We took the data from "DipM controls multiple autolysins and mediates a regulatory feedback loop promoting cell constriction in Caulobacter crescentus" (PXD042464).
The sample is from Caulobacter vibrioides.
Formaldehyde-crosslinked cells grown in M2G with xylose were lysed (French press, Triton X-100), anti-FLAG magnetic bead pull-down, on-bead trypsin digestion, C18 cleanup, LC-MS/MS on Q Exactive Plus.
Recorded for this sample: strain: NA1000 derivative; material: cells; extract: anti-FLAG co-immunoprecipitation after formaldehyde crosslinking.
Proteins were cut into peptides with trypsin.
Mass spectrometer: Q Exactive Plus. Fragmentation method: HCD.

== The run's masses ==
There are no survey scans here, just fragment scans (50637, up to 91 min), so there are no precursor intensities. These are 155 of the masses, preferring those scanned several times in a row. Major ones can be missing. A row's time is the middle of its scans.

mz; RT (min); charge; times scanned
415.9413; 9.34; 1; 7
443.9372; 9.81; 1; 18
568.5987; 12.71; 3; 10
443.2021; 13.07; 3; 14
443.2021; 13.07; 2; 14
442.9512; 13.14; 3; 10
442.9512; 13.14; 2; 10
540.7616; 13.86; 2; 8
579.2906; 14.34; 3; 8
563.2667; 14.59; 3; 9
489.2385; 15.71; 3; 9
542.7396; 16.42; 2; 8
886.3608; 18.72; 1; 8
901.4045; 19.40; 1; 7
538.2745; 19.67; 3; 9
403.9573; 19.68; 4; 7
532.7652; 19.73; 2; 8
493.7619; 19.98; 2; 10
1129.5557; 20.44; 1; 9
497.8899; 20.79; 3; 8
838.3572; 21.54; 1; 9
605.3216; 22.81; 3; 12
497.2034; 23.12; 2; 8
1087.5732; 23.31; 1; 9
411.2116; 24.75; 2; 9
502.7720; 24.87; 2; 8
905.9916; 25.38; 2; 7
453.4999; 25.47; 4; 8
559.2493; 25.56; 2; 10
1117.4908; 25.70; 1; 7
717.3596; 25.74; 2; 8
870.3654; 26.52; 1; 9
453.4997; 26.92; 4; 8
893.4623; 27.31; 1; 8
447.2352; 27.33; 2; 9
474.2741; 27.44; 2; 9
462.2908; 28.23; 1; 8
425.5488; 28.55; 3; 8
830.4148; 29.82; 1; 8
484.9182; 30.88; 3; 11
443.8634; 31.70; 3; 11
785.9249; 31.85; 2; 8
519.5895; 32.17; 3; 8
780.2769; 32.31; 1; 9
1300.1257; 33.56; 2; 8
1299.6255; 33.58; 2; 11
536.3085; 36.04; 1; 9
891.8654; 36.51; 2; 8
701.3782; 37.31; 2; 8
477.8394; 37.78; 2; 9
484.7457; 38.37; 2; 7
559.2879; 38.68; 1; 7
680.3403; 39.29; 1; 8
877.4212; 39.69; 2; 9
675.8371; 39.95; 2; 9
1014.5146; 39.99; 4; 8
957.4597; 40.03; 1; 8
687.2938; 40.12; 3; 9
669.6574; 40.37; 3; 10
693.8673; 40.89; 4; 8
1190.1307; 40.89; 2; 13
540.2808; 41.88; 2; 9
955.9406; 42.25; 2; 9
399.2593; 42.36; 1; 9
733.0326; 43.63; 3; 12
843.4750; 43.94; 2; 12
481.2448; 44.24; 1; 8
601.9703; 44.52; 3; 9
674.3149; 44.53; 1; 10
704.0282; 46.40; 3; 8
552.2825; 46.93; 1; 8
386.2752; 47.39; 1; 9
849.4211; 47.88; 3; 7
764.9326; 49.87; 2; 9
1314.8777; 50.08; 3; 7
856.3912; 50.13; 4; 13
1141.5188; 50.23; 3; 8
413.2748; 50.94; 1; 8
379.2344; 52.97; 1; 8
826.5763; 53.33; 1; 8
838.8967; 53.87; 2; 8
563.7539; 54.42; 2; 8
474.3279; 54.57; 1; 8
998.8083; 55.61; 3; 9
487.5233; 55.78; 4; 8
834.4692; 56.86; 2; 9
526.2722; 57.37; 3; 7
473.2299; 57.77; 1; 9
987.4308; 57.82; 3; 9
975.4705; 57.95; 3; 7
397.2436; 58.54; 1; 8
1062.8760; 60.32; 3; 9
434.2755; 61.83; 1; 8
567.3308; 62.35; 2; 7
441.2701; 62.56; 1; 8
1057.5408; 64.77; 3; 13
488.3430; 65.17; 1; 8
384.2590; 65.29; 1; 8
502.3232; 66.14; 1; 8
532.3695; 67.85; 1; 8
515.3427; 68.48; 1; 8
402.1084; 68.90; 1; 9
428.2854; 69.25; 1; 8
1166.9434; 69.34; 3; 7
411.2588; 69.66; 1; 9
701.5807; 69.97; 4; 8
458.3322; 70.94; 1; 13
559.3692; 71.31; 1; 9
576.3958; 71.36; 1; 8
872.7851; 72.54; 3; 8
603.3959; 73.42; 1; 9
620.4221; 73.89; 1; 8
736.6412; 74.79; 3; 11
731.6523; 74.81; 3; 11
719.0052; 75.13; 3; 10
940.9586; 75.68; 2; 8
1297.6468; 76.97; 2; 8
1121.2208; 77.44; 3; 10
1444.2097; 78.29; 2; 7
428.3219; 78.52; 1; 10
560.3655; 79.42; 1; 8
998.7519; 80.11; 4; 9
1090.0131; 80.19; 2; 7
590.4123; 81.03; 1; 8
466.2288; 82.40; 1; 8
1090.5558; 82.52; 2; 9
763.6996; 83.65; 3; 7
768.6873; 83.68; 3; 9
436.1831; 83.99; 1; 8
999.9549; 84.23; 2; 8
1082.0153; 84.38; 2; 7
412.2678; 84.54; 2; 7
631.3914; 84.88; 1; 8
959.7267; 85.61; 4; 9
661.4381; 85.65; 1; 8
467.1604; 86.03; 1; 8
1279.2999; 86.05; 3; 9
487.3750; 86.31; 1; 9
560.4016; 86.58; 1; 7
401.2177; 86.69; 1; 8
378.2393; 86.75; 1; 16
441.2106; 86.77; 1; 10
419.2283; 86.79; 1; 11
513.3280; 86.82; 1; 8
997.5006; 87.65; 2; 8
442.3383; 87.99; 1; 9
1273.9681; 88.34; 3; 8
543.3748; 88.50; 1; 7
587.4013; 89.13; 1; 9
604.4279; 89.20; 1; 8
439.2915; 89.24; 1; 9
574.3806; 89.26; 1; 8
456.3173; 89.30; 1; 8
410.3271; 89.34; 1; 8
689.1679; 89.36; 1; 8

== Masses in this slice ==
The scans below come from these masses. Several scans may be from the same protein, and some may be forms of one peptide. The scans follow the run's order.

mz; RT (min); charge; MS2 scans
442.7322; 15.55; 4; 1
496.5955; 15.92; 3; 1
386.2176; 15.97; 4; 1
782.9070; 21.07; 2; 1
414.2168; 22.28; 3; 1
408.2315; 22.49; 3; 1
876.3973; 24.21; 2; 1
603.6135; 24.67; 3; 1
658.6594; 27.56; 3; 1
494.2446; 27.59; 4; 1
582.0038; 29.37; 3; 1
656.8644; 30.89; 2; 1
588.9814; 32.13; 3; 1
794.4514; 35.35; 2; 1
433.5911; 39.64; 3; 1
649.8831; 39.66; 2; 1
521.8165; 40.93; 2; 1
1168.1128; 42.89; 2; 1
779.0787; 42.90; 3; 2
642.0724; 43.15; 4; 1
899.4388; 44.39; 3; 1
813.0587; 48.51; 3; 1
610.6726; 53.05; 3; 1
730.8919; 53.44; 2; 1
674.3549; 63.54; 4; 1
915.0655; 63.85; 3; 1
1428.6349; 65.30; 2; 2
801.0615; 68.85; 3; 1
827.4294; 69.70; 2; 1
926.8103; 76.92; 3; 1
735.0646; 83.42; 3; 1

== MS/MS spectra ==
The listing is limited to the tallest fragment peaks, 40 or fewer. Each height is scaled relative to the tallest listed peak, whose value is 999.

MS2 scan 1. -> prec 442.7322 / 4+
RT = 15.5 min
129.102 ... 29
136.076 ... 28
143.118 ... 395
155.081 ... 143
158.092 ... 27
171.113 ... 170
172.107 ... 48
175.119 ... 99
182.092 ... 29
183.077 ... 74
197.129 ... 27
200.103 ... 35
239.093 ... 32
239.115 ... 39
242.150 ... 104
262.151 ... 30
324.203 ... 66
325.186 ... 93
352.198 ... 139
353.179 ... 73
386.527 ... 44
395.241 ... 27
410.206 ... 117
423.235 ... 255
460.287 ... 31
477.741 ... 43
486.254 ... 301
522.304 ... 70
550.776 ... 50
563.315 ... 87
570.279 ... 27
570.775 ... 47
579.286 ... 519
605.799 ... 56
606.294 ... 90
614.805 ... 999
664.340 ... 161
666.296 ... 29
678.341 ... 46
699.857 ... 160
Interpreted peaks: 175.119 [y1 +R]; 262.151 [y2 +S]; 563.315 [y5 +STL]; 678.341 [y6 +D]; 486.254 [y8++ +HR]; 550.776 [y9++ +E]; 579.286 [y10++ +G]; 386.527 [y10+++]; 614.805 [y11++ +A]; 410.206 [y11+++]; 664.340 [y12++ +V]; 699.857 [y13++ +A]; 200.103 [b2 +QA]; 158.092 [y1-NH3]; 477.741 [y8-NH3++]; 570.279 [y10-H2O++]; 570.775 [y10-NH3++]; 605.799 [y11-H2O++]; 606.294 [y11-NH3++]; 182.092 [b2-H2O]; 183.077 [b2-NH3]; 239.115 [b3-H2O]; 352.198 [b4-H2O]; 353.179 [b4-NH3]; 423.235 [b5-H2O]; 522.304 [b6-H2O]; 172.107 [a2]; 143.118 [internal GL-CO]; 171.113 [internal GL]; 242.150 [internal AGL]
Peptide candidates:
1. QAGLAVAGEHRDSTLSR [99%]

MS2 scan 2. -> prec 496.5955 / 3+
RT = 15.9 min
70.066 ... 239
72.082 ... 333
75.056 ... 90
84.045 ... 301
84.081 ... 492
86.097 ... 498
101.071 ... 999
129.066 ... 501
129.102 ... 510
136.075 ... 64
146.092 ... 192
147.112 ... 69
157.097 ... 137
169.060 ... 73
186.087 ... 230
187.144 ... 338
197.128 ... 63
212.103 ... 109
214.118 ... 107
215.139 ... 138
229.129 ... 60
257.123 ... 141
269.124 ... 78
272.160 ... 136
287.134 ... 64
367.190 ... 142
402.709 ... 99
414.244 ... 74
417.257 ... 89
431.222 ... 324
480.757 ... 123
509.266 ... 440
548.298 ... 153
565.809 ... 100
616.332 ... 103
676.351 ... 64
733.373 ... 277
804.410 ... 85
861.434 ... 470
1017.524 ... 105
Interpreted peaks: 147.112 [y1 +K]; 417.257 [y3 +NR]; 548.298 [y4 +M]; 676.351 [y5 +Q]; 733.373 [y6 +G]; 367.190 [y6++]; 804.410 [y7 +A]; 402.709 [y7++]; 861.434 [y8 +G]; 431.222 [y8++]; 480.757 [y9++ +V]; 1017.524 [y10 +G]; 509.266 [y10++]; 565.809 [y11++ +L]; 616.332 [y12++ +T]; 129.066 [b2 +AG]; 257.123 [b3 +Q]; 129.102 [y1-H2O]; 101.071 [a2]; 229.129 [a3]; 157.097 [internal GV]; 186.087 [internal GQ]; 187.144 [internal TL-CO]; 197.128 [internal TL-H2O]; 214.118 [internal GVG]; 215.139 [internal TL]; 269.124 [internal GQT-H2O]; 272.160 [internal TLG]; 287.134 [internal GQT]; 72.082 [imm. V]; 84.045 [imm. Q-NH3]; 84.081 [imm. K-NH3]; 86.097 [imm. L/I]
Peptide candidates:
1. AGQTLGVGAGQMNRK [99%]

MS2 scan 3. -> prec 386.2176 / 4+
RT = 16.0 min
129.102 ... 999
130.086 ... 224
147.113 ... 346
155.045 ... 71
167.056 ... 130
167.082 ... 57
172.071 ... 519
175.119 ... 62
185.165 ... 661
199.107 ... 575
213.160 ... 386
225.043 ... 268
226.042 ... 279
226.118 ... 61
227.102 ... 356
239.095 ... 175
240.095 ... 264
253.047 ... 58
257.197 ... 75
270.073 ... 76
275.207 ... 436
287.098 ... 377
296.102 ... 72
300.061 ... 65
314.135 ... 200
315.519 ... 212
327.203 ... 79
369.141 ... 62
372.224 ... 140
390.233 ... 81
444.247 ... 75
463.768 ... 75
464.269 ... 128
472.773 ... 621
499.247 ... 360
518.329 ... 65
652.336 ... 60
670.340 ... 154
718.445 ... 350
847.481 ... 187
Interpreted peaks: 147.113 [y1 +K]; 275.207 [y2 +K]; 390.233 [y3 +D]; 518.329 [y4 +K]; 718.445 [y6 +SL]; 847.481 [y7 +E]; 472.773 [y8++ +P]; 315.519 [y8+++]; 213.160 [b2 +IV]; 327.203 [b3 +N]; 499.247 [b5 +GD]; 129.102 [y1-H2O]; 130.086 [y1-NH3]; 257.197 [y2-H2O]; 372.224 [y3-H2O]; 463.768 [y8-H2O++]; 185.165 [a2]; 172.071 [internal NG]; 199.107 [internal PE-CO]; 227.102 [internal PE]; 287.098 [internal NGD]; 314.135 [internal PES]; 444.247 [internal SLKD]; 670.340 [internal PESLKD]
Peptide candidates:
1. IVNGDVPESLKDKK [99%]

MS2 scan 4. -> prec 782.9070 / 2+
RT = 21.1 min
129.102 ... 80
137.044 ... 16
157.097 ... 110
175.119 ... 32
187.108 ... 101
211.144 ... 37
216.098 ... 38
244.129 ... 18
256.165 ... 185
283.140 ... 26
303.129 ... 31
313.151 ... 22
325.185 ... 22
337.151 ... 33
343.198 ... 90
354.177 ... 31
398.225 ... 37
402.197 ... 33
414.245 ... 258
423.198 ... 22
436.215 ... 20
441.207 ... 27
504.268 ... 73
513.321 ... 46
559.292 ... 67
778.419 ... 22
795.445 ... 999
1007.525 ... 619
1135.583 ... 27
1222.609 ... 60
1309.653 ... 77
Interpreted peaks: 175.119 [y1 +R]; 414.245 [y4 +PAA]; 795.445 [y8]; 398.225 [y8++]; 1007.525 [y10 +PD]; 504.268 [y10++]; 1135.583 [y11 +Q]; 1222.609 [y12 +S]; 1309.653 [y13 +S]; 157.097 [b2 +GV]; 256.165 [b3 +V]; 343.198 [b4 +S]; 778.419 [y8-NH3]; 559.292 [y11-H2O++]; 325.185 [b4-H2O]; 129.102 [a2]; 187.108 [internal VS]; 216.098 [internal SQ]; 283.140 [internal PGQ]; 303.129 [internal SSQ]; 313.151 [internal SQP]; 402.197 [internal VSSQ]
Peptide candidates:
1. GVVSSQPDPGQVPAAR [99%]

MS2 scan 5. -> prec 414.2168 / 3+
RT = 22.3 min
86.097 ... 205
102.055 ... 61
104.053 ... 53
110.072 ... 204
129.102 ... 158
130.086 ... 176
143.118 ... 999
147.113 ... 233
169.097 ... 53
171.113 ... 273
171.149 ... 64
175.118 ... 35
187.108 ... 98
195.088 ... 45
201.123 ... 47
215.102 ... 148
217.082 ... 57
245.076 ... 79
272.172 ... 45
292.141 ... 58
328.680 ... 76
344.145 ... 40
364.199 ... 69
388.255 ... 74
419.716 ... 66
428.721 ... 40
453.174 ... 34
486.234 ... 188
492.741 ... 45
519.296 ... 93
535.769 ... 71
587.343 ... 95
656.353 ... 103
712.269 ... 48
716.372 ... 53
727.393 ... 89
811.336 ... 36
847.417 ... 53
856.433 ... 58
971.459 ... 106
Interpreted peaks: 147.113 [y1 +K]; 388.255 [y4 +AGI]; 519.296 [y5 +M]; 656.353 [y6 +H]; 328.680 [y6++]; 727.393 [y7 +A]; 364.199 [y7++]; 856.433 [y8 +E]; 428.721 [y8++]; 971.459 [y9 +D]; 486.234 [y9++]; 535.769 [y10++ +V]; 171.113 [b2 +AV]; 129.102 [y1-H2O]; 130.086 [y1-NH3]; 419.716 [y8-H2O++]; 143.118 [a2]; 187.108 [internal VD-CO]; 215.102 [internal VD]; 217.082 [internal DE-CO]; 245.076 [internal DE]; 344.145 [internal VDE]; 453.174 [internal DEAH]; 86.097 [imm. L/I]; 102.055 [imm. E]; 104.053 [imm. M]; 110.072 [imm. H]
Peptide candidates:
1. AVVDEAHMAGIK [99%]

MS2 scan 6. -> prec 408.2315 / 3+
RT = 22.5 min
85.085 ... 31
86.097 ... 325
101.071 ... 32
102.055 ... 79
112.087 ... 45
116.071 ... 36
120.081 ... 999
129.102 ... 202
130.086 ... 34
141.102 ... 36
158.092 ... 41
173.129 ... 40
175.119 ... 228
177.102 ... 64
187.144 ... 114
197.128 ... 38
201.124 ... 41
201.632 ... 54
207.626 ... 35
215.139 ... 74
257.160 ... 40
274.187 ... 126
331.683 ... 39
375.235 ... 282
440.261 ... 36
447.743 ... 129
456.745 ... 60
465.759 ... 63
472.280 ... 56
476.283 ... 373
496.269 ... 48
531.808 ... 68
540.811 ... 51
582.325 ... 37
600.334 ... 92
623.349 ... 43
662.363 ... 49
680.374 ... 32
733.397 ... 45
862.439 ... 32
Interpreted peaks: 175.119 [y1 +R]; 274.187 [y2 +V]; 375.235 [y3 +T]; 476.283 [y4 +T]; 623.349 [y5 +F]; 680.374 [y6 +G]; 472.280 [b4]; 600.334 [b6 +AG]; 158.092 [y1-NH3]; 257.160 [y2-NH3]; 662.363 [y6-H2O]; 331.683 [y6-H2O++]; 733.397 [y7-H2O]; 862.439 [y8-H2O]; 582.325 [b6-H2O]; 173.129 [internal TV-CO]; 187.144 [internal TL-CO]; 197.128 [internal TL-H2O]; 201.124 [internal TV]; 215.139 [internal TL]; 86.097 [imm. L/I]; 102.055 [imm. E]; 112.087 [imm. R-NH3]; 120.081 [imm. F]
Peptide candidates:
1. KTLEAGFTTVR [99%]

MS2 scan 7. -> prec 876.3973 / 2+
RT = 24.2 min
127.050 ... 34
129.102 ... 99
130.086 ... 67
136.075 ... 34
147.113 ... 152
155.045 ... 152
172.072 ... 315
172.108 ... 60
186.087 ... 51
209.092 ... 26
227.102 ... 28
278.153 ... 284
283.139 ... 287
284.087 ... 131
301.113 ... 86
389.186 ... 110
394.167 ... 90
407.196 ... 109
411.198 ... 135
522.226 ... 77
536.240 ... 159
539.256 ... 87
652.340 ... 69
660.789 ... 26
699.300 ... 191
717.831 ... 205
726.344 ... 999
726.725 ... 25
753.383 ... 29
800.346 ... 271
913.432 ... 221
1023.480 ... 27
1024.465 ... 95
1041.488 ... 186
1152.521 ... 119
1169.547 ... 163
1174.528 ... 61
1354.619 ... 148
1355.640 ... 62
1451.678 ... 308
Interpreted peaks: 147.113 [y1 +K]; 278.153 [y2 +M]; 407.196 [y3 +E]; 536.240 [y4 +E]; 699.300 [y5 +Y]; 800.346 [y6 +T]; 913.432 [y7 +L]; 1041.488 [y8 +Q]; 1169.547 [y9 +Q]; 1354.619 [y11 +GQ]; 1451.678 [y12 +P]; 726.344 [y12++]; 172.072 [b2 +GN]; 301.113 [b3 +E]; 129.102 [y1-H2O]; 130.086 [y1-NH3]; 389.186 [y3-H2O]; 1023.480 [y8-H2O]; 1024.465 [y8-NH3]; 1152.521 [y9-NH3]; 717.831 [y12-NH3++]; 155.045 [b2-NH3]; 284.087 [b3-NH3]; 186.087 [internal GQ]; 209.092 [internal EP-H2O]; 227.102 [internal EP]; 283.139 [internal PGQ]; 411.198 [internal PGQQ]; 539.256 [internal PGQQQ]; 652.340 [internal PGQQQL]; 136.075 [imm. Y]
Peptide candidates:
1. GNEPGQQQLTYEEMK [99%]

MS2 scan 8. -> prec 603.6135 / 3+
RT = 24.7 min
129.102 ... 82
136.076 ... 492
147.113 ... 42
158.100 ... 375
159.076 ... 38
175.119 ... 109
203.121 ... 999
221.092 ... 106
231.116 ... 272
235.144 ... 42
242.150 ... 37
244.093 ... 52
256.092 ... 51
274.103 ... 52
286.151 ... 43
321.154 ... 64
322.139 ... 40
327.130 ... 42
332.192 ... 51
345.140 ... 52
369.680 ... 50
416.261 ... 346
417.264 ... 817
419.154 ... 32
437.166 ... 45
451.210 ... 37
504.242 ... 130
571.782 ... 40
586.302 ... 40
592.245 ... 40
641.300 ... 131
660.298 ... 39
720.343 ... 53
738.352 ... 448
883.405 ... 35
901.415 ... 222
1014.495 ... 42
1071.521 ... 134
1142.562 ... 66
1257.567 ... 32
Interpreted peaks: 147.113 [y1 +K]; 332.192 [y3 +NA]; 504.242 [y5 +GD]; 641.300 [y6 +H]; 321.154 [y6++]; 738.352 [y7 +P]; 369.680 [y7++]; 901.415 [y8 +Y]; 1014.495 [y9 +I]; 1071.521 [y10 +G]; 1142.562 [y11 +A]; 571.782 [y11++]; 231.116 [b2 +MV]; 129.102 [y1-H2O]; 720.343 [y7-H2O]; 883.405 [y8-H2O]; 203.121 [a2]; 159.076 [internal GT]; 221.092 [internal YG]; 242.150 [internal AGI]; 244.093 [internal DAG]; 256.092 [internal GTD-H2O]; 274.103 [internal GTD]; 322.139 [internal YGT]; 345.140 [internal GTDA]; 437.166 [internal YGTD]; 592.245 [internal PHGDNA]; 136.076 [imm. Y]
Peptide candidates:
1. MVYGTDAGIYPHGDNAK [99%]

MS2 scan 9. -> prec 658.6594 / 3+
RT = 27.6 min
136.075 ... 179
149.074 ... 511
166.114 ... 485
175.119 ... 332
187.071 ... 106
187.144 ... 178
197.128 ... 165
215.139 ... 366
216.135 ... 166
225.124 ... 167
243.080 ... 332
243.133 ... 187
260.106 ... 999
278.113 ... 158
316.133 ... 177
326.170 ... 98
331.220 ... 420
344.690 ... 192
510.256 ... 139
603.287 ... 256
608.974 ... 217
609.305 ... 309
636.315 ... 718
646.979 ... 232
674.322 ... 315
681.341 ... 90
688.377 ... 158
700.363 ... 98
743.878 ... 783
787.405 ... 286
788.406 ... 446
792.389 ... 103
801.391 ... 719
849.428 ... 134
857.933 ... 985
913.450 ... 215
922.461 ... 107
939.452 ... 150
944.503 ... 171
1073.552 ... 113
Interpreted peaks: 175.119 [y1 +R]; 331.220 [y2 +R]; 166.114 [y2++]; 688.377 [y5 +EID]; 344.690 [y5++]; 636.315 [y10++]; 700.363 [y11++ +K]; 743.878 [y12++ +S]; 801.391 [y13++ +D]; 857.933 [y14++ +I]; 260.106 [b2 +MQ]; 792.389 [y13-H2O++]; 849.428 [y14-NH3++]; 913.450 [y15-NH3++]; 243.080 [b2-NH3]; 215.139 [internal EL-CO]; 216.135 [internal SK]; 225.124 [internal EL-H2O]; 243.133 [internal EL]
Peptide candidates:
1. MQIDSKPEELDEIDRR [99%]

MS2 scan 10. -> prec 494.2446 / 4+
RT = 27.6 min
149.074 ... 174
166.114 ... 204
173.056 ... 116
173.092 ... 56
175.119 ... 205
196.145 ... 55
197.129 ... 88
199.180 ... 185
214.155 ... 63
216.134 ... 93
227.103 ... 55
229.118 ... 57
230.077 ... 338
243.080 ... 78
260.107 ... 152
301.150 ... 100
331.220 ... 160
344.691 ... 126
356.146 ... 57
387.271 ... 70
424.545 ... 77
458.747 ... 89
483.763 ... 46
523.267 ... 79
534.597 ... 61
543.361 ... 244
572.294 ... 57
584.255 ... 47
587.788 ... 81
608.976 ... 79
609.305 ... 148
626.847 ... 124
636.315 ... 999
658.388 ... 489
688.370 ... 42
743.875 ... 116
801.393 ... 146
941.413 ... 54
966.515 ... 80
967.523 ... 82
Same neutral mass as scan 9, in a different charge state and at about the same time. Recurring here: scan 9's y1, y2, y2++, y5, y5++, y10++, y12++ and y13++.
Interpreted peaks: 175.119 [y1 +R]; 331.220 [y2 +R]; 166.114 [y2++]; 688.370 [y5 +EID]; 344.691 [y5++]; 458.747 [y7++ +LD]; 523.267 [y8++ +E]; 587.788 [y9++ +E]; 636.315 [y10++ +P]; 424.545 [y10+++]; 743.875 [y12++ +SK]; 801.393 [y13++ +D]; 534.597 [y13+++]; 572.294 [y14+++ +I]; 260.107 [b2 +MQ]; 243.080 [b2-NH3]; 216.134 [internal SK]; 227.103 [internal PE]; 229.118 [internal ID]; 356.146 [internal PEE]; 584.255 [internal PEELD]
Peptide candidates:
1. MQIDSKPEELDEIDRR [99%]

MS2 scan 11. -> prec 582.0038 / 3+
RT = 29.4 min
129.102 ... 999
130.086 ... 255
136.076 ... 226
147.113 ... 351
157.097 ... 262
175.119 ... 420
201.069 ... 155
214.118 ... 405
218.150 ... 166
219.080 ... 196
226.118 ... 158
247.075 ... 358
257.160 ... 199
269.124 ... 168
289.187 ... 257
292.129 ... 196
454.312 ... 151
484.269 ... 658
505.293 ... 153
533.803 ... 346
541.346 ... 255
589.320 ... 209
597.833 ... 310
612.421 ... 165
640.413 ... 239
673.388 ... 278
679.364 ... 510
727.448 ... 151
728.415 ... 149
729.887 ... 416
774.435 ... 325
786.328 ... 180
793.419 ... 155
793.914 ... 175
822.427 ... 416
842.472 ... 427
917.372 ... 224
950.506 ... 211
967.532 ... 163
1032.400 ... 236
Interpreted peaks: 147.113 [y1 +K]; 218.150 [y2 +A]; 289.187 [y3 +A]; 673.388 [y7]; 774.435 [y8 +T]; 454.312 [b4]; 541.346 [b5 +S]; 640.413 [b6 +V]; 727.448 [b7 +S]; 842.472 [b8 +D]; 728.415 [b14++]; 129.102 [y1-H2O]; 130.086 [y1-NH3]; 612.421 [a6]
Peptide candidates:
1. RALLSVSDKTGLVDAAK [99%]

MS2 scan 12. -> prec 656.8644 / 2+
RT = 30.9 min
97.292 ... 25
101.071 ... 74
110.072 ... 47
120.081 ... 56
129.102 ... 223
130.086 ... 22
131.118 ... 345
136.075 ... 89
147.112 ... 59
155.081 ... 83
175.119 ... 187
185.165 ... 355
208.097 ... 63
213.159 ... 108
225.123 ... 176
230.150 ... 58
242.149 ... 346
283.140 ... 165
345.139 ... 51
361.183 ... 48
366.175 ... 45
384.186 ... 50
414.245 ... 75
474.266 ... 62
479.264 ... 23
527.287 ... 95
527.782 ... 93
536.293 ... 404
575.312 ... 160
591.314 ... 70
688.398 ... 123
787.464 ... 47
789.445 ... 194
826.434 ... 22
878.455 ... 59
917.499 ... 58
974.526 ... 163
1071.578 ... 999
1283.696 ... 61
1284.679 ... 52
Interpreted peaks: 175.119 [y1 +R]; 361.183 [y3 +AD]; 474.266 [y4 +L]; 575.312 [y5 +T]; 688.398 [y6 +L]; 789.445 [y7 +T]; 917.499 [y8 +Q]; 974.526 [y9 +G]; 1071.578 [y10 +P]; 536.293 [y10++]; 242.149 [b2 +IQ]; 527.287 [y10-H2O++]; 527.782 [y10-NH3++]; 591.314 [y11-H2O++]; 225.123 [b2-NH3]; 155.081 [internal PG]; 283.140 [internal QPG]; 384.186 [internal PGQT]; 101.071 [imm. Q]
Peptide candidates:
1. IQPGQTLTLADR [99%]

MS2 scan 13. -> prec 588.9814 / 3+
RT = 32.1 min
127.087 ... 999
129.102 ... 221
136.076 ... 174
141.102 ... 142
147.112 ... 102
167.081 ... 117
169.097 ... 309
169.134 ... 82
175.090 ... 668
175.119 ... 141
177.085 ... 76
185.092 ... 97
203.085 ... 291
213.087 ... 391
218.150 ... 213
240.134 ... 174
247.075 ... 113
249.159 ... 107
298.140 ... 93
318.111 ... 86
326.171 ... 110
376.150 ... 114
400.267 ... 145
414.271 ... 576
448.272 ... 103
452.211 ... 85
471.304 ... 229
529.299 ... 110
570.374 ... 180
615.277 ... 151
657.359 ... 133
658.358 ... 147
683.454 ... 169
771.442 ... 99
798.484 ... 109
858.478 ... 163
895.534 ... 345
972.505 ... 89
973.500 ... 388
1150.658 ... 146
Interpreted peaks: 175.119 [y1 +R]; 400.267 [y3 +PK]; 471.304 [y4 +A]; 570.374 [y5 +V]; 683.454 [y6 +L]; 798.484 [y7 +D]; 895.534 [y8 +P]; 448.272 [y8++]; 1150.658 [y11 +PSA]; 657.359 [y12++ +Y]; 169.097 [b2 +PA]; 240.134 [b3 +A]; 452.211 [b5 +PD]; 615.277 [b6 +Y]; 141.102 [a2]; 326.171 [internal PDL]; 376.150 [internal PDY]; 136.076 [imm. Y]
Peptide candidates:
1. PAAPDYPSAPDLVAPKR [99%]

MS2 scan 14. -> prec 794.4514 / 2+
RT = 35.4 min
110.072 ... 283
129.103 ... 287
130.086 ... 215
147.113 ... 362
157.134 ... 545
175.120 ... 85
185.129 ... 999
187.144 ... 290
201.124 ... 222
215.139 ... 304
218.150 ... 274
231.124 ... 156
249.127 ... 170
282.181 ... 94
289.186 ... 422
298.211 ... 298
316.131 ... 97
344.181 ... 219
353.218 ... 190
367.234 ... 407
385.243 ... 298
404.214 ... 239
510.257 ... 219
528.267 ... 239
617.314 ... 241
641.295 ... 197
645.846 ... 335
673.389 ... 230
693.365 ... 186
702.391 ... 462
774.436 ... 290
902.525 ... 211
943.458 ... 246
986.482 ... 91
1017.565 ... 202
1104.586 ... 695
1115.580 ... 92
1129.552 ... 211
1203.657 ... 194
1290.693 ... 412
Against scan 11, this peptide measures about 156.10 Da lighter. Recurring here: scan 11's y1, y2, y3, y7 and y8. Moved by the same mass: that scan's b4 to 298.211 (b3 here), b5 to 385.243 (b4 here).
Interpreted peaks: 147.113 [y1 +K]; 218.150 [y2 +A]; 289.186 [y3 +A]; 404.214 [y4 +D]; 673.389 [y7 +GLV]; 774.436 [y8 +T]; 902.525 [y9 +K]; 1017.565 [y10 +D]; 1104.586 [y11 +S]; 1203.657 [y12 +V]; 1290.693 [y13 +S]; 645.846 [y13++]; 702.391 [y14++ +L]; 185.129 [b2 +AL]; 298.211 [b3 +L]; 385.243 [b4 +S]; 129.103 [y1-H2O]; 130.086 [y1-NH3]; 201.124 [y2-NH3]; 367.234 [b4-H2O]; 157.134 [a2]
Peptide candidates:
1. ALLSVSDKTGLVDAAK [99%]

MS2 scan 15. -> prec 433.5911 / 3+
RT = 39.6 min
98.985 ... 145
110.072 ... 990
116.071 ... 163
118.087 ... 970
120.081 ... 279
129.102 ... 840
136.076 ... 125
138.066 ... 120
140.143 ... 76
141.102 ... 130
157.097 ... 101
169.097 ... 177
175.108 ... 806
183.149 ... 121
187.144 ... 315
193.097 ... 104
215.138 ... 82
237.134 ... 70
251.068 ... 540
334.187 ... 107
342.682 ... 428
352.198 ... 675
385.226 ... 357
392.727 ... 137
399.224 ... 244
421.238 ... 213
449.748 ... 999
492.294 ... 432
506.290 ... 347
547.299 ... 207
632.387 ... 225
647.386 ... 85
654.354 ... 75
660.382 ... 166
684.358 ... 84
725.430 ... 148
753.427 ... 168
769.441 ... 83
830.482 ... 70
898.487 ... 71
Interpreted peaks: 118.087 [y1 +V]; 175.108 [y2 +G]; 215.138 [b2 +TL]; 352.198 [b3 +H]; 647.386 [b6 +PVV]; 392.727 [b7++ +H]; 421.238 [b8++ +G]; 898.487 [b9 +G]; 449.748 [b9++]; 506.290 [b10++ +L]; 157.097 [y2-H2O]; 334.187 [b3-H2O]; 187.144 [a2]; 237.134 [internal VH]; 547.299 [internal PVVHGG]; 110.072 [imm. H]
Peptide candidates:
1. TLHPVVHGGLLGV [99%]

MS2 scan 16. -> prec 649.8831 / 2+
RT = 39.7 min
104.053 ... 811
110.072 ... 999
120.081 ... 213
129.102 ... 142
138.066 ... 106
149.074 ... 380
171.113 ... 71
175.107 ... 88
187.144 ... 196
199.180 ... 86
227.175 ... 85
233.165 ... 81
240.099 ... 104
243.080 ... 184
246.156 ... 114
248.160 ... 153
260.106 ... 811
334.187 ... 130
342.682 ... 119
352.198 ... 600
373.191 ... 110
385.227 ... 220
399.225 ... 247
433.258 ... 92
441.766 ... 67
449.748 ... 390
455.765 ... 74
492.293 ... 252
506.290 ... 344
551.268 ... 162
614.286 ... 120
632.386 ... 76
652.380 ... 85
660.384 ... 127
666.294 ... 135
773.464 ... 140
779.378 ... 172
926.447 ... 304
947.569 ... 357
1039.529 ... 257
Same neutral mass as scan 15, at another charge and at about the same time. Recurring here: that scan's b3, b9++, b10++ and y2.
Interpreted peaks: 175.107 [y2 +GV]; 652.380 [y7]; 947.569 [y10 +PVV]; 352.198 [b3 +TLH]; 449.748 [b9++]; 506.290 [b10++ +L]; 334.187 [b3-H2O]; 187.144 [a2]; 433.258 [internal HPVV]; 110.072 [imm. H]
Peptide candidates:
1. TLHPVVHGGLLGV [80%]

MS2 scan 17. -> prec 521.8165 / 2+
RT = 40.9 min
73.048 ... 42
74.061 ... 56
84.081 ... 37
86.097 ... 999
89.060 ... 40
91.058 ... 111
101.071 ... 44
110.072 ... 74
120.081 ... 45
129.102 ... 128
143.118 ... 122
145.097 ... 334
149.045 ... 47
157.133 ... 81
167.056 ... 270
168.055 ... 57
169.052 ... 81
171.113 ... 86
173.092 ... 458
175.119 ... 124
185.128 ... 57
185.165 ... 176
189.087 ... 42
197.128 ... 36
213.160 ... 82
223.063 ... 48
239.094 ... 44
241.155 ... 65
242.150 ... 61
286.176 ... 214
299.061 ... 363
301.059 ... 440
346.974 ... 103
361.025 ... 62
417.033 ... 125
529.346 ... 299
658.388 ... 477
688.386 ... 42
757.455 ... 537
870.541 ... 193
Interpreted peaks: 175.119 [y1 +R]; 529.346 [y5]; 658.388 [y6 +E]; 757.455 [y7 +V]; 870.541 [y8 +I]; 173.092 [b2 +TA]; 286.176 [b3 +I]; 74.061 [a1]; 145.097 [a2]; 143.118 [internal GL-CO]; 157.133 [internal AI-CO]; 171.113 [internal GL]; 185.128 [internal AI]; 185.165 [internal IV-CO]; 213.160 [internal IV]; 242.150 [internal GLA]; 86.097 [imm. L/I]
Peptide candidates:
1. TAIVEGLALR [99%]

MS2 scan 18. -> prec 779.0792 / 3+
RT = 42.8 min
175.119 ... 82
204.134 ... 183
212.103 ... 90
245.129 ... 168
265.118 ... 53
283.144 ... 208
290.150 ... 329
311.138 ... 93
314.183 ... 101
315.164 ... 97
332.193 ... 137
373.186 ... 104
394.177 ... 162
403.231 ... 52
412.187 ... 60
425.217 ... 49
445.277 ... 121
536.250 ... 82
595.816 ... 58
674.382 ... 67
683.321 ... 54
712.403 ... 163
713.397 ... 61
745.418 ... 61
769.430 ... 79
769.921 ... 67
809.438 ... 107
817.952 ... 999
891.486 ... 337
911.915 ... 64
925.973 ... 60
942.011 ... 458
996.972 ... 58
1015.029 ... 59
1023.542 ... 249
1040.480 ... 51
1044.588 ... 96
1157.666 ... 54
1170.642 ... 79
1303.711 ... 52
Interpreted peaks: 204.134 [y2 +GK]; 332.193 [y3 +Q]; 445.277 [y4 +L]; 674.382 [y6 +TQ]; 745.418 [y7 +A]; 1170.642 [y12]; 712.403 [y14++ +PR]; 769.430 [y15++ +N]; 817.952 [y16++ +P]; 891.486 [y17++ +F]; 942.011 [y18++ +T]; 1023.542 [y19++ +Y]; 290.150 [b3 +AAF]; 314.183 [y3-H2O]; 315.164 [y3-NH3]; 809.438 [y16-NH3++]; 1015.029 [y19-NH3++]; 536.250 [b5-H2O]; 683.321 [b6-H2O]; 212.103 [internal PN]; 245.129 [internal FP]; 265.118 [internal YT]; 283.144 [internal FY-CO]; 311.138 [internal FY]; 394.177 [internal FYT-H2O]; 412.187 [internal FYT]
Peptide candidates:
1. AAFYTFPNPRPGVATATQLQGK [99%]

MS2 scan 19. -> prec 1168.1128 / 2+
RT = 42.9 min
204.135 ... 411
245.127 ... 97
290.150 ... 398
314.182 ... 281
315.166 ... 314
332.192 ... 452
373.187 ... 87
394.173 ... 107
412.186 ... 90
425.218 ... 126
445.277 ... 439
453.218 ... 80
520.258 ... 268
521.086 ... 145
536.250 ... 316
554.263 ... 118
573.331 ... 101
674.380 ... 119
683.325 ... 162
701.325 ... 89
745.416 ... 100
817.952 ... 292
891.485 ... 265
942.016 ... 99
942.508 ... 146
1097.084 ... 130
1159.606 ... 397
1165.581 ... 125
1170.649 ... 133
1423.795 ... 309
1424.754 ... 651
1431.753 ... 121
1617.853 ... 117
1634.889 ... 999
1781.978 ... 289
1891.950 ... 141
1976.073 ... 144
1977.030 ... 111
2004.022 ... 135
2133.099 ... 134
The same neutral mass as scan 18, in a different charge state and at about the same time. Recurring here: that scan's y3, y4, y6, y7, y12, y16++, y17++ and y18++.
Interpreted peaks: 204.135 [y2 +GK]; 332.192 [y3 +Q]; 445.277 [y4 +L]; 573.331 [y5 +Q]; 674.380 [y6 +T]; 745.416 [y7 +A]; 1170.649 [y12]; 1423.795 [y14 +PR]; 1634.889 [y16 +PN]; 817.952 [y16++]; 1781.978 [y17 +F]; 891.485 [y17++]; 942.016 [y18++ +T]; 1097.084 [y20++ +FY]; 290.150 [b3 +AAF]; 453.218 [b4 +Y]; 554.263 [b5 +T]; 701.325 [b6 +F]; 1165.581 [b10]; 2004.022 [b19]; 314.182 [y3-H2O]; 315.166 [y3-NH3]; 1617.853 [y16-NH3]; 536.250 [b5-H2O]; 683.325 [b6-H2O]; 425.218 [a4]; 1159.606 [precursor-NH3++]; 245.127 [internal FP]; 394.173 [internal FYT-H2O]; 412.186 [internal FYT]
Peptide candidates:
1. AAFYTFPNPRPGVATATQLQGK [99%]

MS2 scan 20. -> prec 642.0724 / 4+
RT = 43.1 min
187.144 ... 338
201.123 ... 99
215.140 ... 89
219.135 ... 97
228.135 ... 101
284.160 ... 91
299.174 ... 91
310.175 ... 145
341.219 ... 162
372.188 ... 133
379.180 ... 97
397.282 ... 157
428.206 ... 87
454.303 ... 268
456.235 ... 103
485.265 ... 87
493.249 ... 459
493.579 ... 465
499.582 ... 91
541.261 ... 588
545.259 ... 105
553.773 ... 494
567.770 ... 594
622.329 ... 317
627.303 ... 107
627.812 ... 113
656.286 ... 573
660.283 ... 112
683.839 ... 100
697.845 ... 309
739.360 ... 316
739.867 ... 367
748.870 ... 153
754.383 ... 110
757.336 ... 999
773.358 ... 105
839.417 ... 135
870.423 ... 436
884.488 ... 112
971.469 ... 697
Interpreted peaks: 310.175 [y2 +YK]; 541.261 [y5 +GSS]; 656.286 [y6 +D]; 757.336 [y7 +T]; 870.423 [y8 +L]; 971.469 [y9 +T]; 372.188 [b3 +KQD]; 485.265 [b4 +I]; 622.329 [b5 +H]; 567.770 [b9++]; 697.845 [b11++ +FI]; 739.360 [b12-H2O++]; 839.417 [b14-H2O++]; 187.144 [internal IT-CO]; 201.123 [internal TV]; 215.140 [internal IT]; 773.358 [internal PDYHFI]; 739.867 [b12-H2O++ isotope]
Peptide candidates:
1. KQDIHPDYHFITVTLTDGSSYK [99%]

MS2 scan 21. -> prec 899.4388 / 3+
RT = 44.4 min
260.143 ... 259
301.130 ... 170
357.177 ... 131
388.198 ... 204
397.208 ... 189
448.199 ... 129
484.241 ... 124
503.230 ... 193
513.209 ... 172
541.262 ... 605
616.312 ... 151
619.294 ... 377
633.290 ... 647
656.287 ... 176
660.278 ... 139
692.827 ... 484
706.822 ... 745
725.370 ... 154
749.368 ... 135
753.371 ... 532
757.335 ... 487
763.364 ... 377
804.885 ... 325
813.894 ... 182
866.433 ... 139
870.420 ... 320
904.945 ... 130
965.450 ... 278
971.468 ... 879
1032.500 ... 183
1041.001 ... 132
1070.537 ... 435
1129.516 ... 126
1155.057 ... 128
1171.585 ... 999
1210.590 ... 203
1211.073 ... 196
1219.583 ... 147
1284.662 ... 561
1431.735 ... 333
Relative to scan 20, the neutral mass is about 131.03 Da heavier. Recurring here: scan 20's y5, y6, y7, y8 and y9. Shifted by that mass, divided by the ion's charge: scan 20's b3 to 503.230 (b4 here), b4 to 616.312 (b5 here), b5 to 753.371 (b6 here), b9++ to 633.290 (b10++ here), b11++ to 763.364 (b12++ here).
Interpreted peaks: 397.208 [y3 +SYK]; 484.241 [y4 +S]; 541.262 [y5 +G]; 656.287 [y6 +D]; 757.335 [y7 +T]; 870.420 [y8 +L]; 971.468 [y9 +T]; 1070.537 [y10 +V]; 1171.585 [y11 +T]; 1284.662 [y12 +I]; 1431.735 [y13 +F]; 866.433 [y15++ +YH]; 1041.001 [y18++ +HPD]; 1155.057 [y20++ +DI]; 260.143 [b2 +MK]; 388.198 [b3 +Q]; 503.230 [b4 +D]; 616.312 [b5 +I]; 753.371 [b6 +H]; 965.450 [b8 +PD]; 633.290 [b10++ +YH]; 706.822 [b11++ +F]; 763.364 [b12++ +I]; 813.894 [b13++ +T]; 804.885 [b13-H2O++]; 904.945 [b15-H2O++]; 301.130 [internal YH]; 357.177 [internal QDI]; 448.199 [internal YHF]; 513.209 [internal HPDY]; 660.278 [internal PDYHF]
Peptide candidates:
1. MKQDIHPDYHFITVTLTDGSSYK [99%]

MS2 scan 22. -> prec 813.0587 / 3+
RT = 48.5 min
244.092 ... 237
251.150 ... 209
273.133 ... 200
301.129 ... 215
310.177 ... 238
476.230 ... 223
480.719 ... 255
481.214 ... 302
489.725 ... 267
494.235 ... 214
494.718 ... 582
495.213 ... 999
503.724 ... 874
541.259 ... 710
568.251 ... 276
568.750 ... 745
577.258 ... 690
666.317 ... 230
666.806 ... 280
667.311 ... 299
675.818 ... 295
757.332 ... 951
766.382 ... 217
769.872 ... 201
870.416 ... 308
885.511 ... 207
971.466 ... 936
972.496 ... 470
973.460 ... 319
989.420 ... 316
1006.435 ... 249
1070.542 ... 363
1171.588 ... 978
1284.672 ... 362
Relative to scan 20, this peptide measures about 128.11 Da lighter. The peaks in common include scan 20's y2, y5, y7, y8 and y9. Moved by the same mass, divided by the ion's charge: that scan's b5 to 494.235 (b4 here), b9++ to 503.724 (b8++ here).
Interpreted peaks: 310.177 [y2 +YK]; 541.259 [y5 +GSS]; 757.332 [y7 +TD]; 870.416 [y8 +L]; 971.466 [y9 +T]; 1070.542 [y10 +V]; 1171.588 [y11 +T]; 1284.672 [y12 +I]; 244.092 [b2 +QD]; 494.235 [b4 +IH]; 1006.435 [b8]; 503.724 [b8++]; 577.258 [b9++ +F]; 476.230 [b4-H2O]; 989.420 [b8-NH3]; 494.718 [b8-H2O++]; 495.213 [b8-NH3++]; 568.251 [b9-H2O++]; 568.750 [b9-NH3++]; 675.818 [b11-NH3++]; 251.150 [internal IH]; 273.133 [internal YH-CO]; 301.129 [internal YH]
Peptide candidates:
1. QDIHPDYHFITVTLTDGSSYK [99%]

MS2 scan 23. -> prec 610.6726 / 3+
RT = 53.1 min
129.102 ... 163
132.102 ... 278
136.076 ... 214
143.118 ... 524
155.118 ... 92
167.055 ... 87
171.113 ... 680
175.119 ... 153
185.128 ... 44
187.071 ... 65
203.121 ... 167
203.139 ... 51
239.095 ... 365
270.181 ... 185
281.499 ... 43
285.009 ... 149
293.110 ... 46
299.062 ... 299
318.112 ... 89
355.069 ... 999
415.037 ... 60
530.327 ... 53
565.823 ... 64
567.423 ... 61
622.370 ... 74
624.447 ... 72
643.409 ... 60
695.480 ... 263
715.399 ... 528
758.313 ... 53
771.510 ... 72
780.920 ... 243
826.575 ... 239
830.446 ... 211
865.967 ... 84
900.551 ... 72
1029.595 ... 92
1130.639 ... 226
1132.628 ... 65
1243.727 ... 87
Interpreted peaks: 175.119 [y1 +R]; 530.327 [y4 +ELL]; 643.409 [y5 +L]; 771.510 [y6 +K]; 900.551 [y7 +E]; 1029.595 [y8 +E]; 1130.639 [y9 +T]; 565.823 [y9++]; 1243.727 [y10 +L]; 622.370 [y10++]; 715.399 [y12++ +GE]; 780.920 [y13++ +M]; 830.446 [y14++ +V]; 865.967 [y15++ +A]; 171.113 [b2 +VA]; 270.181 [b3 +V]; 143.118 [a2]; 187.071 [internal GE]; 318.112 [internal MGE]
Peptide candidates:
1. VAVMGELTEEKLELLR [99%]

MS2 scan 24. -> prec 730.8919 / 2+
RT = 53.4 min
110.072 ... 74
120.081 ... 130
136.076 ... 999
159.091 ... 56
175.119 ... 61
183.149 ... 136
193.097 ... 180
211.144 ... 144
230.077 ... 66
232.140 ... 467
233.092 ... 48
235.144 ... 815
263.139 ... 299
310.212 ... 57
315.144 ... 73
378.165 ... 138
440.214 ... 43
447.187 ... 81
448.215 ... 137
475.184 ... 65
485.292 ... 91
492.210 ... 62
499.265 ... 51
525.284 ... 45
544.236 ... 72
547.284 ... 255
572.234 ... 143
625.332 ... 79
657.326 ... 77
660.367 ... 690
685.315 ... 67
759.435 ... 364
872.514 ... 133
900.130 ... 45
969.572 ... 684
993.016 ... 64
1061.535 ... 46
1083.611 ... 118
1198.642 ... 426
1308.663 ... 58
Interpreted peaks: 175.119 [y1 +R]; 232.140 [y2 +G]; 448.215 [y4 +TD]; 547.284 [y5 +V]; 660.367 [y6 +I]; 759.435 [y7 +V]; 872.514 [y8 +L]; 969.572 [y9 +P]; 485.292 [y9++]; 1083.611 [y10 +N]; 1198.642 [y11 +D]; 263.139 [b2 +YV]; 378.165 [b3 +D]; 492.210 [b4 +N]; 475.184 [b4-NH3]; 572.234 [b5-NH3]; 685.315 [b6-NH3]; 235.144 [a2]; 183.149 [internal PL-CO]; 211.144 [internal PL]; 230.077 [internal DN]; 310.212 [internal PLV]; 440.214 [internal DNPL]; 136.076 [imm. Y]
Peptide candidates:
1. YVDNPLVIVTDGR [99%]

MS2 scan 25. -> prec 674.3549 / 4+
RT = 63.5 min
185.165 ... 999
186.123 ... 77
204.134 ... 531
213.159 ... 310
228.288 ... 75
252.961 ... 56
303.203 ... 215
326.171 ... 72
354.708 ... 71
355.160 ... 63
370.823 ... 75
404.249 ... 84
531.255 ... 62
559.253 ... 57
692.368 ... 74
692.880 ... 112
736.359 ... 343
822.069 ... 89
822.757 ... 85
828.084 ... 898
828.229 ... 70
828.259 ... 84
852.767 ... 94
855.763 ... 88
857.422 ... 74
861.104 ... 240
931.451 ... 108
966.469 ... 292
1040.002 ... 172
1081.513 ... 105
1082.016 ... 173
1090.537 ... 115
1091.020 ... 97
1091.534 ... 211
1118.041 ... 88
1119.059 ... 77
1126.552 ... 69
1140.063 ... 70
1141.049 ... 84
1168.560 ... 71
Interpreted peaks: 204.134 [y2 +GK]; 303.203 [y3 +V]; 404.249 [y4 +T]; 692.368 [y12++]; 828.084 [y21+++]; 861.104 [y22+++ +V]; 213.159 [b2 +IV]; 186.123 [y2-H2O]; 1040.002 [y18-H2O++]; 354.708 [b6-H2O++]; 185.165 [a2]
Peptide candidates:
1. IVTQRQPTEEEVRDMLFAFTVGK [90%]

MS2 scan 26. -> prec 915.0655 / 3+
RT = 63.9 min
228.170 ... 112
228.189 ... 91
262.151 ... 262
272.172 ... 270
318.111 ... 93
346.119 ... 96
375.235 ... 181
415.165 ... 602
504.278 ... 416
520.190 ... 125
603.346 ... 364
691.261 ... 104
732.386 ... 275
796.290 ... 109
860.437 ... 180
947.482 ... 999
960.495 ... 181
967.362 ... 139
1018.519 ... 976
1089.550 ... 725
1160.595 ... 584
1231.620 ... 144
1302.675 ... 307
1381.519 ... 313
Interpreted peaks: 262.151 [y2 +SR]; 375.235 [y3 +L]; 504.278 [y4 +E]; 603.346 [y5 +V]; 732.386 [y6 +E]; 860.437 [y7 +Q]; 947.482 [y8 +S]; 1018.519 [y9 +A]; 1089.550 [y10 +A]; 1160.595 [y11 +A]; 1231.620 [y12 +A]; 520.190 [b5]; 796.290 [b7 +FE]; 967.362 [b9 +GN]; 1381.519 [b13]; 318.111 [internal MAD]; 415.165 [internal PMAD]
Peptide candidates:
1. SSSEEFEGNPMADMAAAASQEVELSR [99%]

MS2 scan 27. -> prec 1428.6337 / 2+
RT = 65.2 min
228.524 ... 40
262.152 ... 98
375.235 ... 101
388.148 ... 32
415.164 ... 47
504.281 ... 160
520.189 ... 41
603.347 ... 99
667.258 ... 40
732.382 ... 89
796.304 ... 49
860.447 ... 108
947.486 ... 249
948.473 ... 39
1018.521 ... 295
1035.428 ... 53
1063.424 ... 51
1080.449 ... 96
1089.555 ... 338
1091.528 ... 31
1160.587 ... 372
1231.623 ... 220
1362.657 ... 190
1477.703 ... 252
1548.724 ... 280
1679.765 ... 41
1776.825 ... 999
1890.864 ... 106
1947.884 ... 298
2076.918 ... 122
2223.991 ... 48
Compared with scan 26, this peptide measures about 113.08 Da heavier. Shared peaks include that scan's y5, y6, y7, y8, y9, y10, y11 and y12. Moved by the same mass: scan 26's b9 to 1080.449 (b10 here).
Interpreted peaks: 262.152 [y2 +SR]; 375.235 [y3 +L]; 504.281 [y4 +E]; 603.347 [y5 +V]; 732.382 [y6 +E]; 860.447 [y7 +Q]; 947.486 [y8 +S]; 1018.521 [y9 +A]; 1089.555 [y10 +A]; 1160.587 [y11 +A]; 1231.623 [y12 +A]; 1362.657 [y13 +M]; 1477.703 [y14 +D]; 1548.724 [y15 +A]; 1679.765 [y16 +M]; 1776.825 [y17 +P]; 1890.864 [y18 +N]; 1947.884 [y19 +G]; 2076.918 [y20 +E]; 2223.991 [y21 +F]; 1080.449 [b10]; 1063.424 [b10-NH3]; 415.164 [internal PMAD]
Peptide candidates:
1. ISSSEEFEGNPMADMAAAASQEVELSR [99%]

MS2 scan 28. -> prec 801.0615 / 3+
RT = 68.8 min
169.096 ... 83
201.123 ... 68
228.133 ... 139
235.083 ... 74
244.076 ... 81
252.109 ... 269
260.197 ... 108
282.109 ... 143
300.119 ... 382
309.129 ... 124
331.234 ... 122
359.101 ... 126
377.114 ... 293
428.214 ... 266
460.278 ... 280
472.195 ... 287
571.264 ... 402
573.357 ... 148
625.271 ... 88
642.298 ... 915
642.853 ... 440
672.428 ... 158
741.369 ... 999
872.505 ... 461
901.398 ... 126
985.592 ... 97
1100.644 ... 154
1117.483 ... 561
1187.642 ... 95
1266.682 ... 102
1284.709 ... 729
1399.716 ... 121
Interpreted peaks: 260.197 [y2 +LK]; 331.234 [y3 +A]; 460.278 [y4 +E]; 573.357 [y5 +L]; 672.428 [y6 +V]; 872.505 [y8 +AE]; 985.592 [y9 +L]; 1187.642 [y11 +SD]; 1284.709 [y12 +P]; 642.853 [y12++]; 1399.716 [y13 +D]; 252.109 [b2 +NH]; 309.129 [b3 +G]; 472.195 [b4 +Y]; 571.264 [b5 +V]; 642.298 [b6 +A]; 741.369 [b7 +V]; 901.398 [b8 +C[Carbamidomethyl]]; 1117.483 [b10 +TD]; 1266.682 [y12-H2O]; 235.083 [b2-NH3]; 625.271 [b6-NH3]; 282.109 [internal DPS-H2O]; 300.119 [internal DPS]; 359.101 [internal C[Carbamidomethyl]TD-H2O]; 377.114 [internal C[Carbamidomethyl]TD]
Peptide candidates:
1. NHGYVAVC[Carbamidomethyl]TDPSDLAEVLEALK [99%]

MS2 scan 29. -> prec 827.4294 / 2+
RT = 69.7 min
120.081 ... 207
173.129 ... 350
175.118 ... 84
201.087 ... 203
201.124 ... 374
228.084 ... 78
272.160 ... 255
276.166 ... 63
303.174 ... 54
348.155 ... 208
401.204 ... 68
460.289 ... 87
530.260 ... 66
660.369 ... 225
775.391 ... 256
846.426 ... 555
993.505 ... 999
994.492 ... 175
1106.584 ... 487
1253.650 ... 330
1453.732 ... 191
Interpreted peaks: 175.118 [y1 +R]; 276.166 [y2 +T]; 460.289 [y4 +AI]; 660.369 [y6 +EA]; 775.391 [y7 +D]; 846.426 [y8 +A]; 993.505 [y9 +F]; 1106.584 [y10 +L]; 1253.650 [y11 +F]; 1453.732 [y13 +AE]; 201.124 [b2 +SL]; 272.160 [b3 +A]; 401.204 [b4 +E]; 994.492 [b9]; 530.260 [b5-H2O]; 173.129 [a2]; 201.087 [internal AE]; 348.155 [internal AEF]; 120.081 [imm. F]
Peptide candidates:
1. SLAEFLFADEAAITR [99%]

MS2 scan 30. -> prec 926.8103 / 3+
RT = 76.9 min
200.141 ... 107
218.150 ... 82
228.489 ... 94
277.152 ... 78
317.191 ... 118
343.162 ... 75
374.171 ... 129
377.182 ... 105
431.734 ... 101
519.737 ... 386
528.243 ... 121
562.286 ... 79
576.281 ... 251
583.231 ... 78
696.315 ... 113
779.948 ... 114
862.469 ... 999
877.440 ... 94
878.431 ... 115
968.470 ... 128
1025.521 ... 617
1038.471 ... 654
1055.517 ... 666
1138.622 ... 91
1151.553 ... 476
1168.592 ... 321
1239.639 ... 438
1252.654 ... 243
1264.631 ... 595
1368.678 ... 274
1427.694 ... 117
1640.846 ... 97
Interpreted peaks: 218.150 [y2 +AK]; 862.469 [y8]; 431.734 [y8++]; 1025.521 [y9 +Y]; 1138.622 [y10 +L]; 1252.654 [y11 +N]; 583.231 [b6]; 696.315 [b7 +I]; 1038.471 [b11]; 519.737 [b11++]; 1151.553 [b12 +I]; 576.281 [b12++]; 1264.631 [b13 +L]; 1427.694 [b14 +Y]; 877.440 [b17++ +VNL]; 200.141 [y2-H2O]; 277.152 [internal LY]; 343.162 [internal GGID]; 374.171 [internal PFE]; 377.182 [internal YVN]
Peptide candidates:
1. AMADHGIGGIDILYVNLYPFEATVAK [90%]

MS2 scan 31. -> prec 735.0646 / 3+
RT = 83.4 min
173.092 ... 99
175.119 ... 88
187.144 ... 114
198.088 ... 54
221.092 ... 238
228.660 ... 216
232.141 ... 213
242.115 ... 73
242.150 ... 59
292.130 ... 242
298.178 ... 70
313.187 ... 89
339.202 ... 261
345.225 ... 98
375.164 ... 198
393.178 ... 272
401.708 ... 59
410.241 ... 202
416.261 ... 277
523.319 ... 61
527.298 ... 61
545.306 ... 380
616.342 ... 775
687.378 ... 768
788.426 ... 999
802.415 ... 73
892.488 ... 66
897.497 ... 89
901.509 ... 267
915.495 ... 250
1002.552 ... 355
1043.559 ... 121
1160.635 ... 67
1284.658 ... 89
Interpreted peaks: 175.119 [y1 +R]; 232.141 [y2 +G]; 345.225 [y3 +L]; 416.261 [y4 +A]; 545.306 [y5 +E]; 616.342 [y6 +A]; 687.378 [y7 +A]; 788.426 [y8 +T]; 901.509 [y9 +L]; 1002.552 [y10 +T]; 1160.635 [y12 +SA]; 221.092 [b2 +YG]; 292.130 [b3 +A]; 393.178 [b4 +T]; 802.415 [b8]; 915.495 [b9 +I]; 1043.559 [b10 +Q]; 527.298 [y5-H2O]; 375.164 [b4-H2O]; 1284.658 [b13-H2O]; 173.092 [internal AT]; 242.150 [internal LQ]; 313.187 [internal LQA]; 339.202 [internal PLQ]; 410.241 [internal PLQA]
Peptide candidates:
1. YGATPLQAIQSATLTAAEALGR [99%]

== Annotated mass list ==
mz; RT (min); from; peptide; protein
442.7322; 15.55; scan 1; QAGLAVAGEHRDSTLSR; exbB
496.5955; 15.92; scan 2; AGQTLGVGAGQMNRK; purH
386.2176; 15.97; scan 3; IVNGDVPESLKDKK; clpB
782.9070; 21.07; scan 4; GVVSSQPDPGQVPAAR; Dual-specificity RNA pseudouridine synthase RluF (A0A0H3C4W2)
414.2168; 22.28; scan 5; AVVDEAHMAGIK; L-lysine/L-arginine carboxypeptidase (A0A0H3CAM5)
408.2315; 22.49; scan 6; KTLEAGFTTVR; L-lysine/L-arginine carboxypeptidase (A0A0H3CAM5)
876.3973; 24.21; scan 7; GNEPGQQQLTYEEMK; L-lysine/L-arginine carboxypeptidase (A0A0H3CAM5)
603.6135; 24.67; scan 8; MVYGTDAGIYPHGDNAK; L-lysine/L-arginine carboxypeptidase (A0A0H3CAM5)
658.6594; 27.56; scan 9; MQIDSKPEELDEIDRR; clpB
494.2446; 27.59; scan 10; MQIDSKPEELDEIDRR; clpB
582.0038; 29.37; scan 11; RALLSVSDKTGLVDAAK; purH
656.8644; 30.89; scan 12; IQPGQTLTLADR; Dual-specificity RNA pseudouridine synthase RluF (A0A0H3C4W2)
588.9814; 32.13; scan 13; PAAPDYPSAPDLVAPKR; purH
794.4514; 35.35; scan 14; ALLSVSDKTGLVDAAK; purH
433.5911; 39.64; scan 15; TLHPVVHGGLLGV; purH
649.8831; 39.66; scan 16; TLHPVVHGGLLGV (uncertain); purH, if the peptide is right
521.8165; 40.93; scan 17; TAIVEGLALR; clpB
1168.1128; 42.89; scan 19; AAFYTFPNPRPGVATATQLQGK; purH
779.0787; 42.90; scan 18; AAFYTFPNPRPGVATATQLQGK; purH
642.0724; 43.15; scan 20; KQDIHPDYHFITVTLTDGSSYK; rpmE
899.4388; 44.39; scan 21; MKQDIHPDYHFITVTLTDGSSYK; rpmE
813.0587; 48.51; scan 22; QDIHPDYHFITVTLTDGSSYK; rpmE
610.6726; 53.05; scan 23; VAVMGELTEEKLELLR; Dual-specificity RNA pseudouridine synthase RluF (A0A0H3C4W2)
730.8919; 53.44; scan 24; YVDNPLVIVTDGR; L-lysine/L-arginine carboxypeptidase (A0A0H3CAM5)
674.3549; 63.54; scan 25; IVTQRQPTEEEVRDMLFAFTVGK; purH
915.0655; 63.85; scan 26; SSSEEFEGNPMADMAAAASQEVELSR; exbB
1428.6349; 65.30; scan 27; ISSSEEFEGNPMADMAAAASQEVELSR; exbB
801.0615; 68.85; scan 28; NHGYVAVC[Carbamidomethyl]TDPSDLAEVLEALK; purH
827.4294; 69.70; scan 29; SLAEFLFADEAAITR; clpB
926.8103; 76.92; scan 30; AMADHGIGGIDILYVNLYPFEATVAK; purH
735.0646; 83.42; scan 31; YGATPLQAIQSATLTAAEALGR; L-lysine/L-arginine carboxypeptidase (A0A0H3CAM5)

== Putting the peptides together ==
- Scans 1, 26 and 27: 3 peptides of TonB accessory protein exbB (exbB, A0A0H3CAE9). These scans cover residues 141-184 of its 302 residues.
- Scans 2, 11, 13, 14, 15, 18, 19, 25, 28 and 30: 9 peptides of Bifunctional purine biosynthesis protein PurH (purH, Q9ABY4). These scans cover residues 2-34, 79-91, 100-125, 150-171, 234-255, 403-425 and 437-451 of its 529 residues. Scan 16 may belong here too.
- Scans 3, 9, 10, 17 and 29: 4 peptides of Chaperone protein ClpB (clpB, Q9A9T4). These scans cover residues 213-236, 403-418 and 615-629 of its 859 residues.
- Scans 4, 12 and 23: 3 peptides of Dual-specificity RNA pseudouridine synthase RluF (CCNA_00898, A0A0H3C4W2). These scans cover residues 53-64, 82-97 and 159-174 of its 255 residues.
- Scans 5, 6, 7, 8, 24 and 31: 6 peptides of L-lysine/L-arginine carboxypeptidase (CCNA_02754, A0A0H3CAM5). These scans cover residues 48-60, 125-135, 225-251, 342-358 and 366-387 of its 432 residues.
- Scans 20, 21 and 22: 3 peptides of Large ribosomal subunit protein bL31 (rpmE, B8H4M5). These scans cover residues 1-23 of its 76 residues.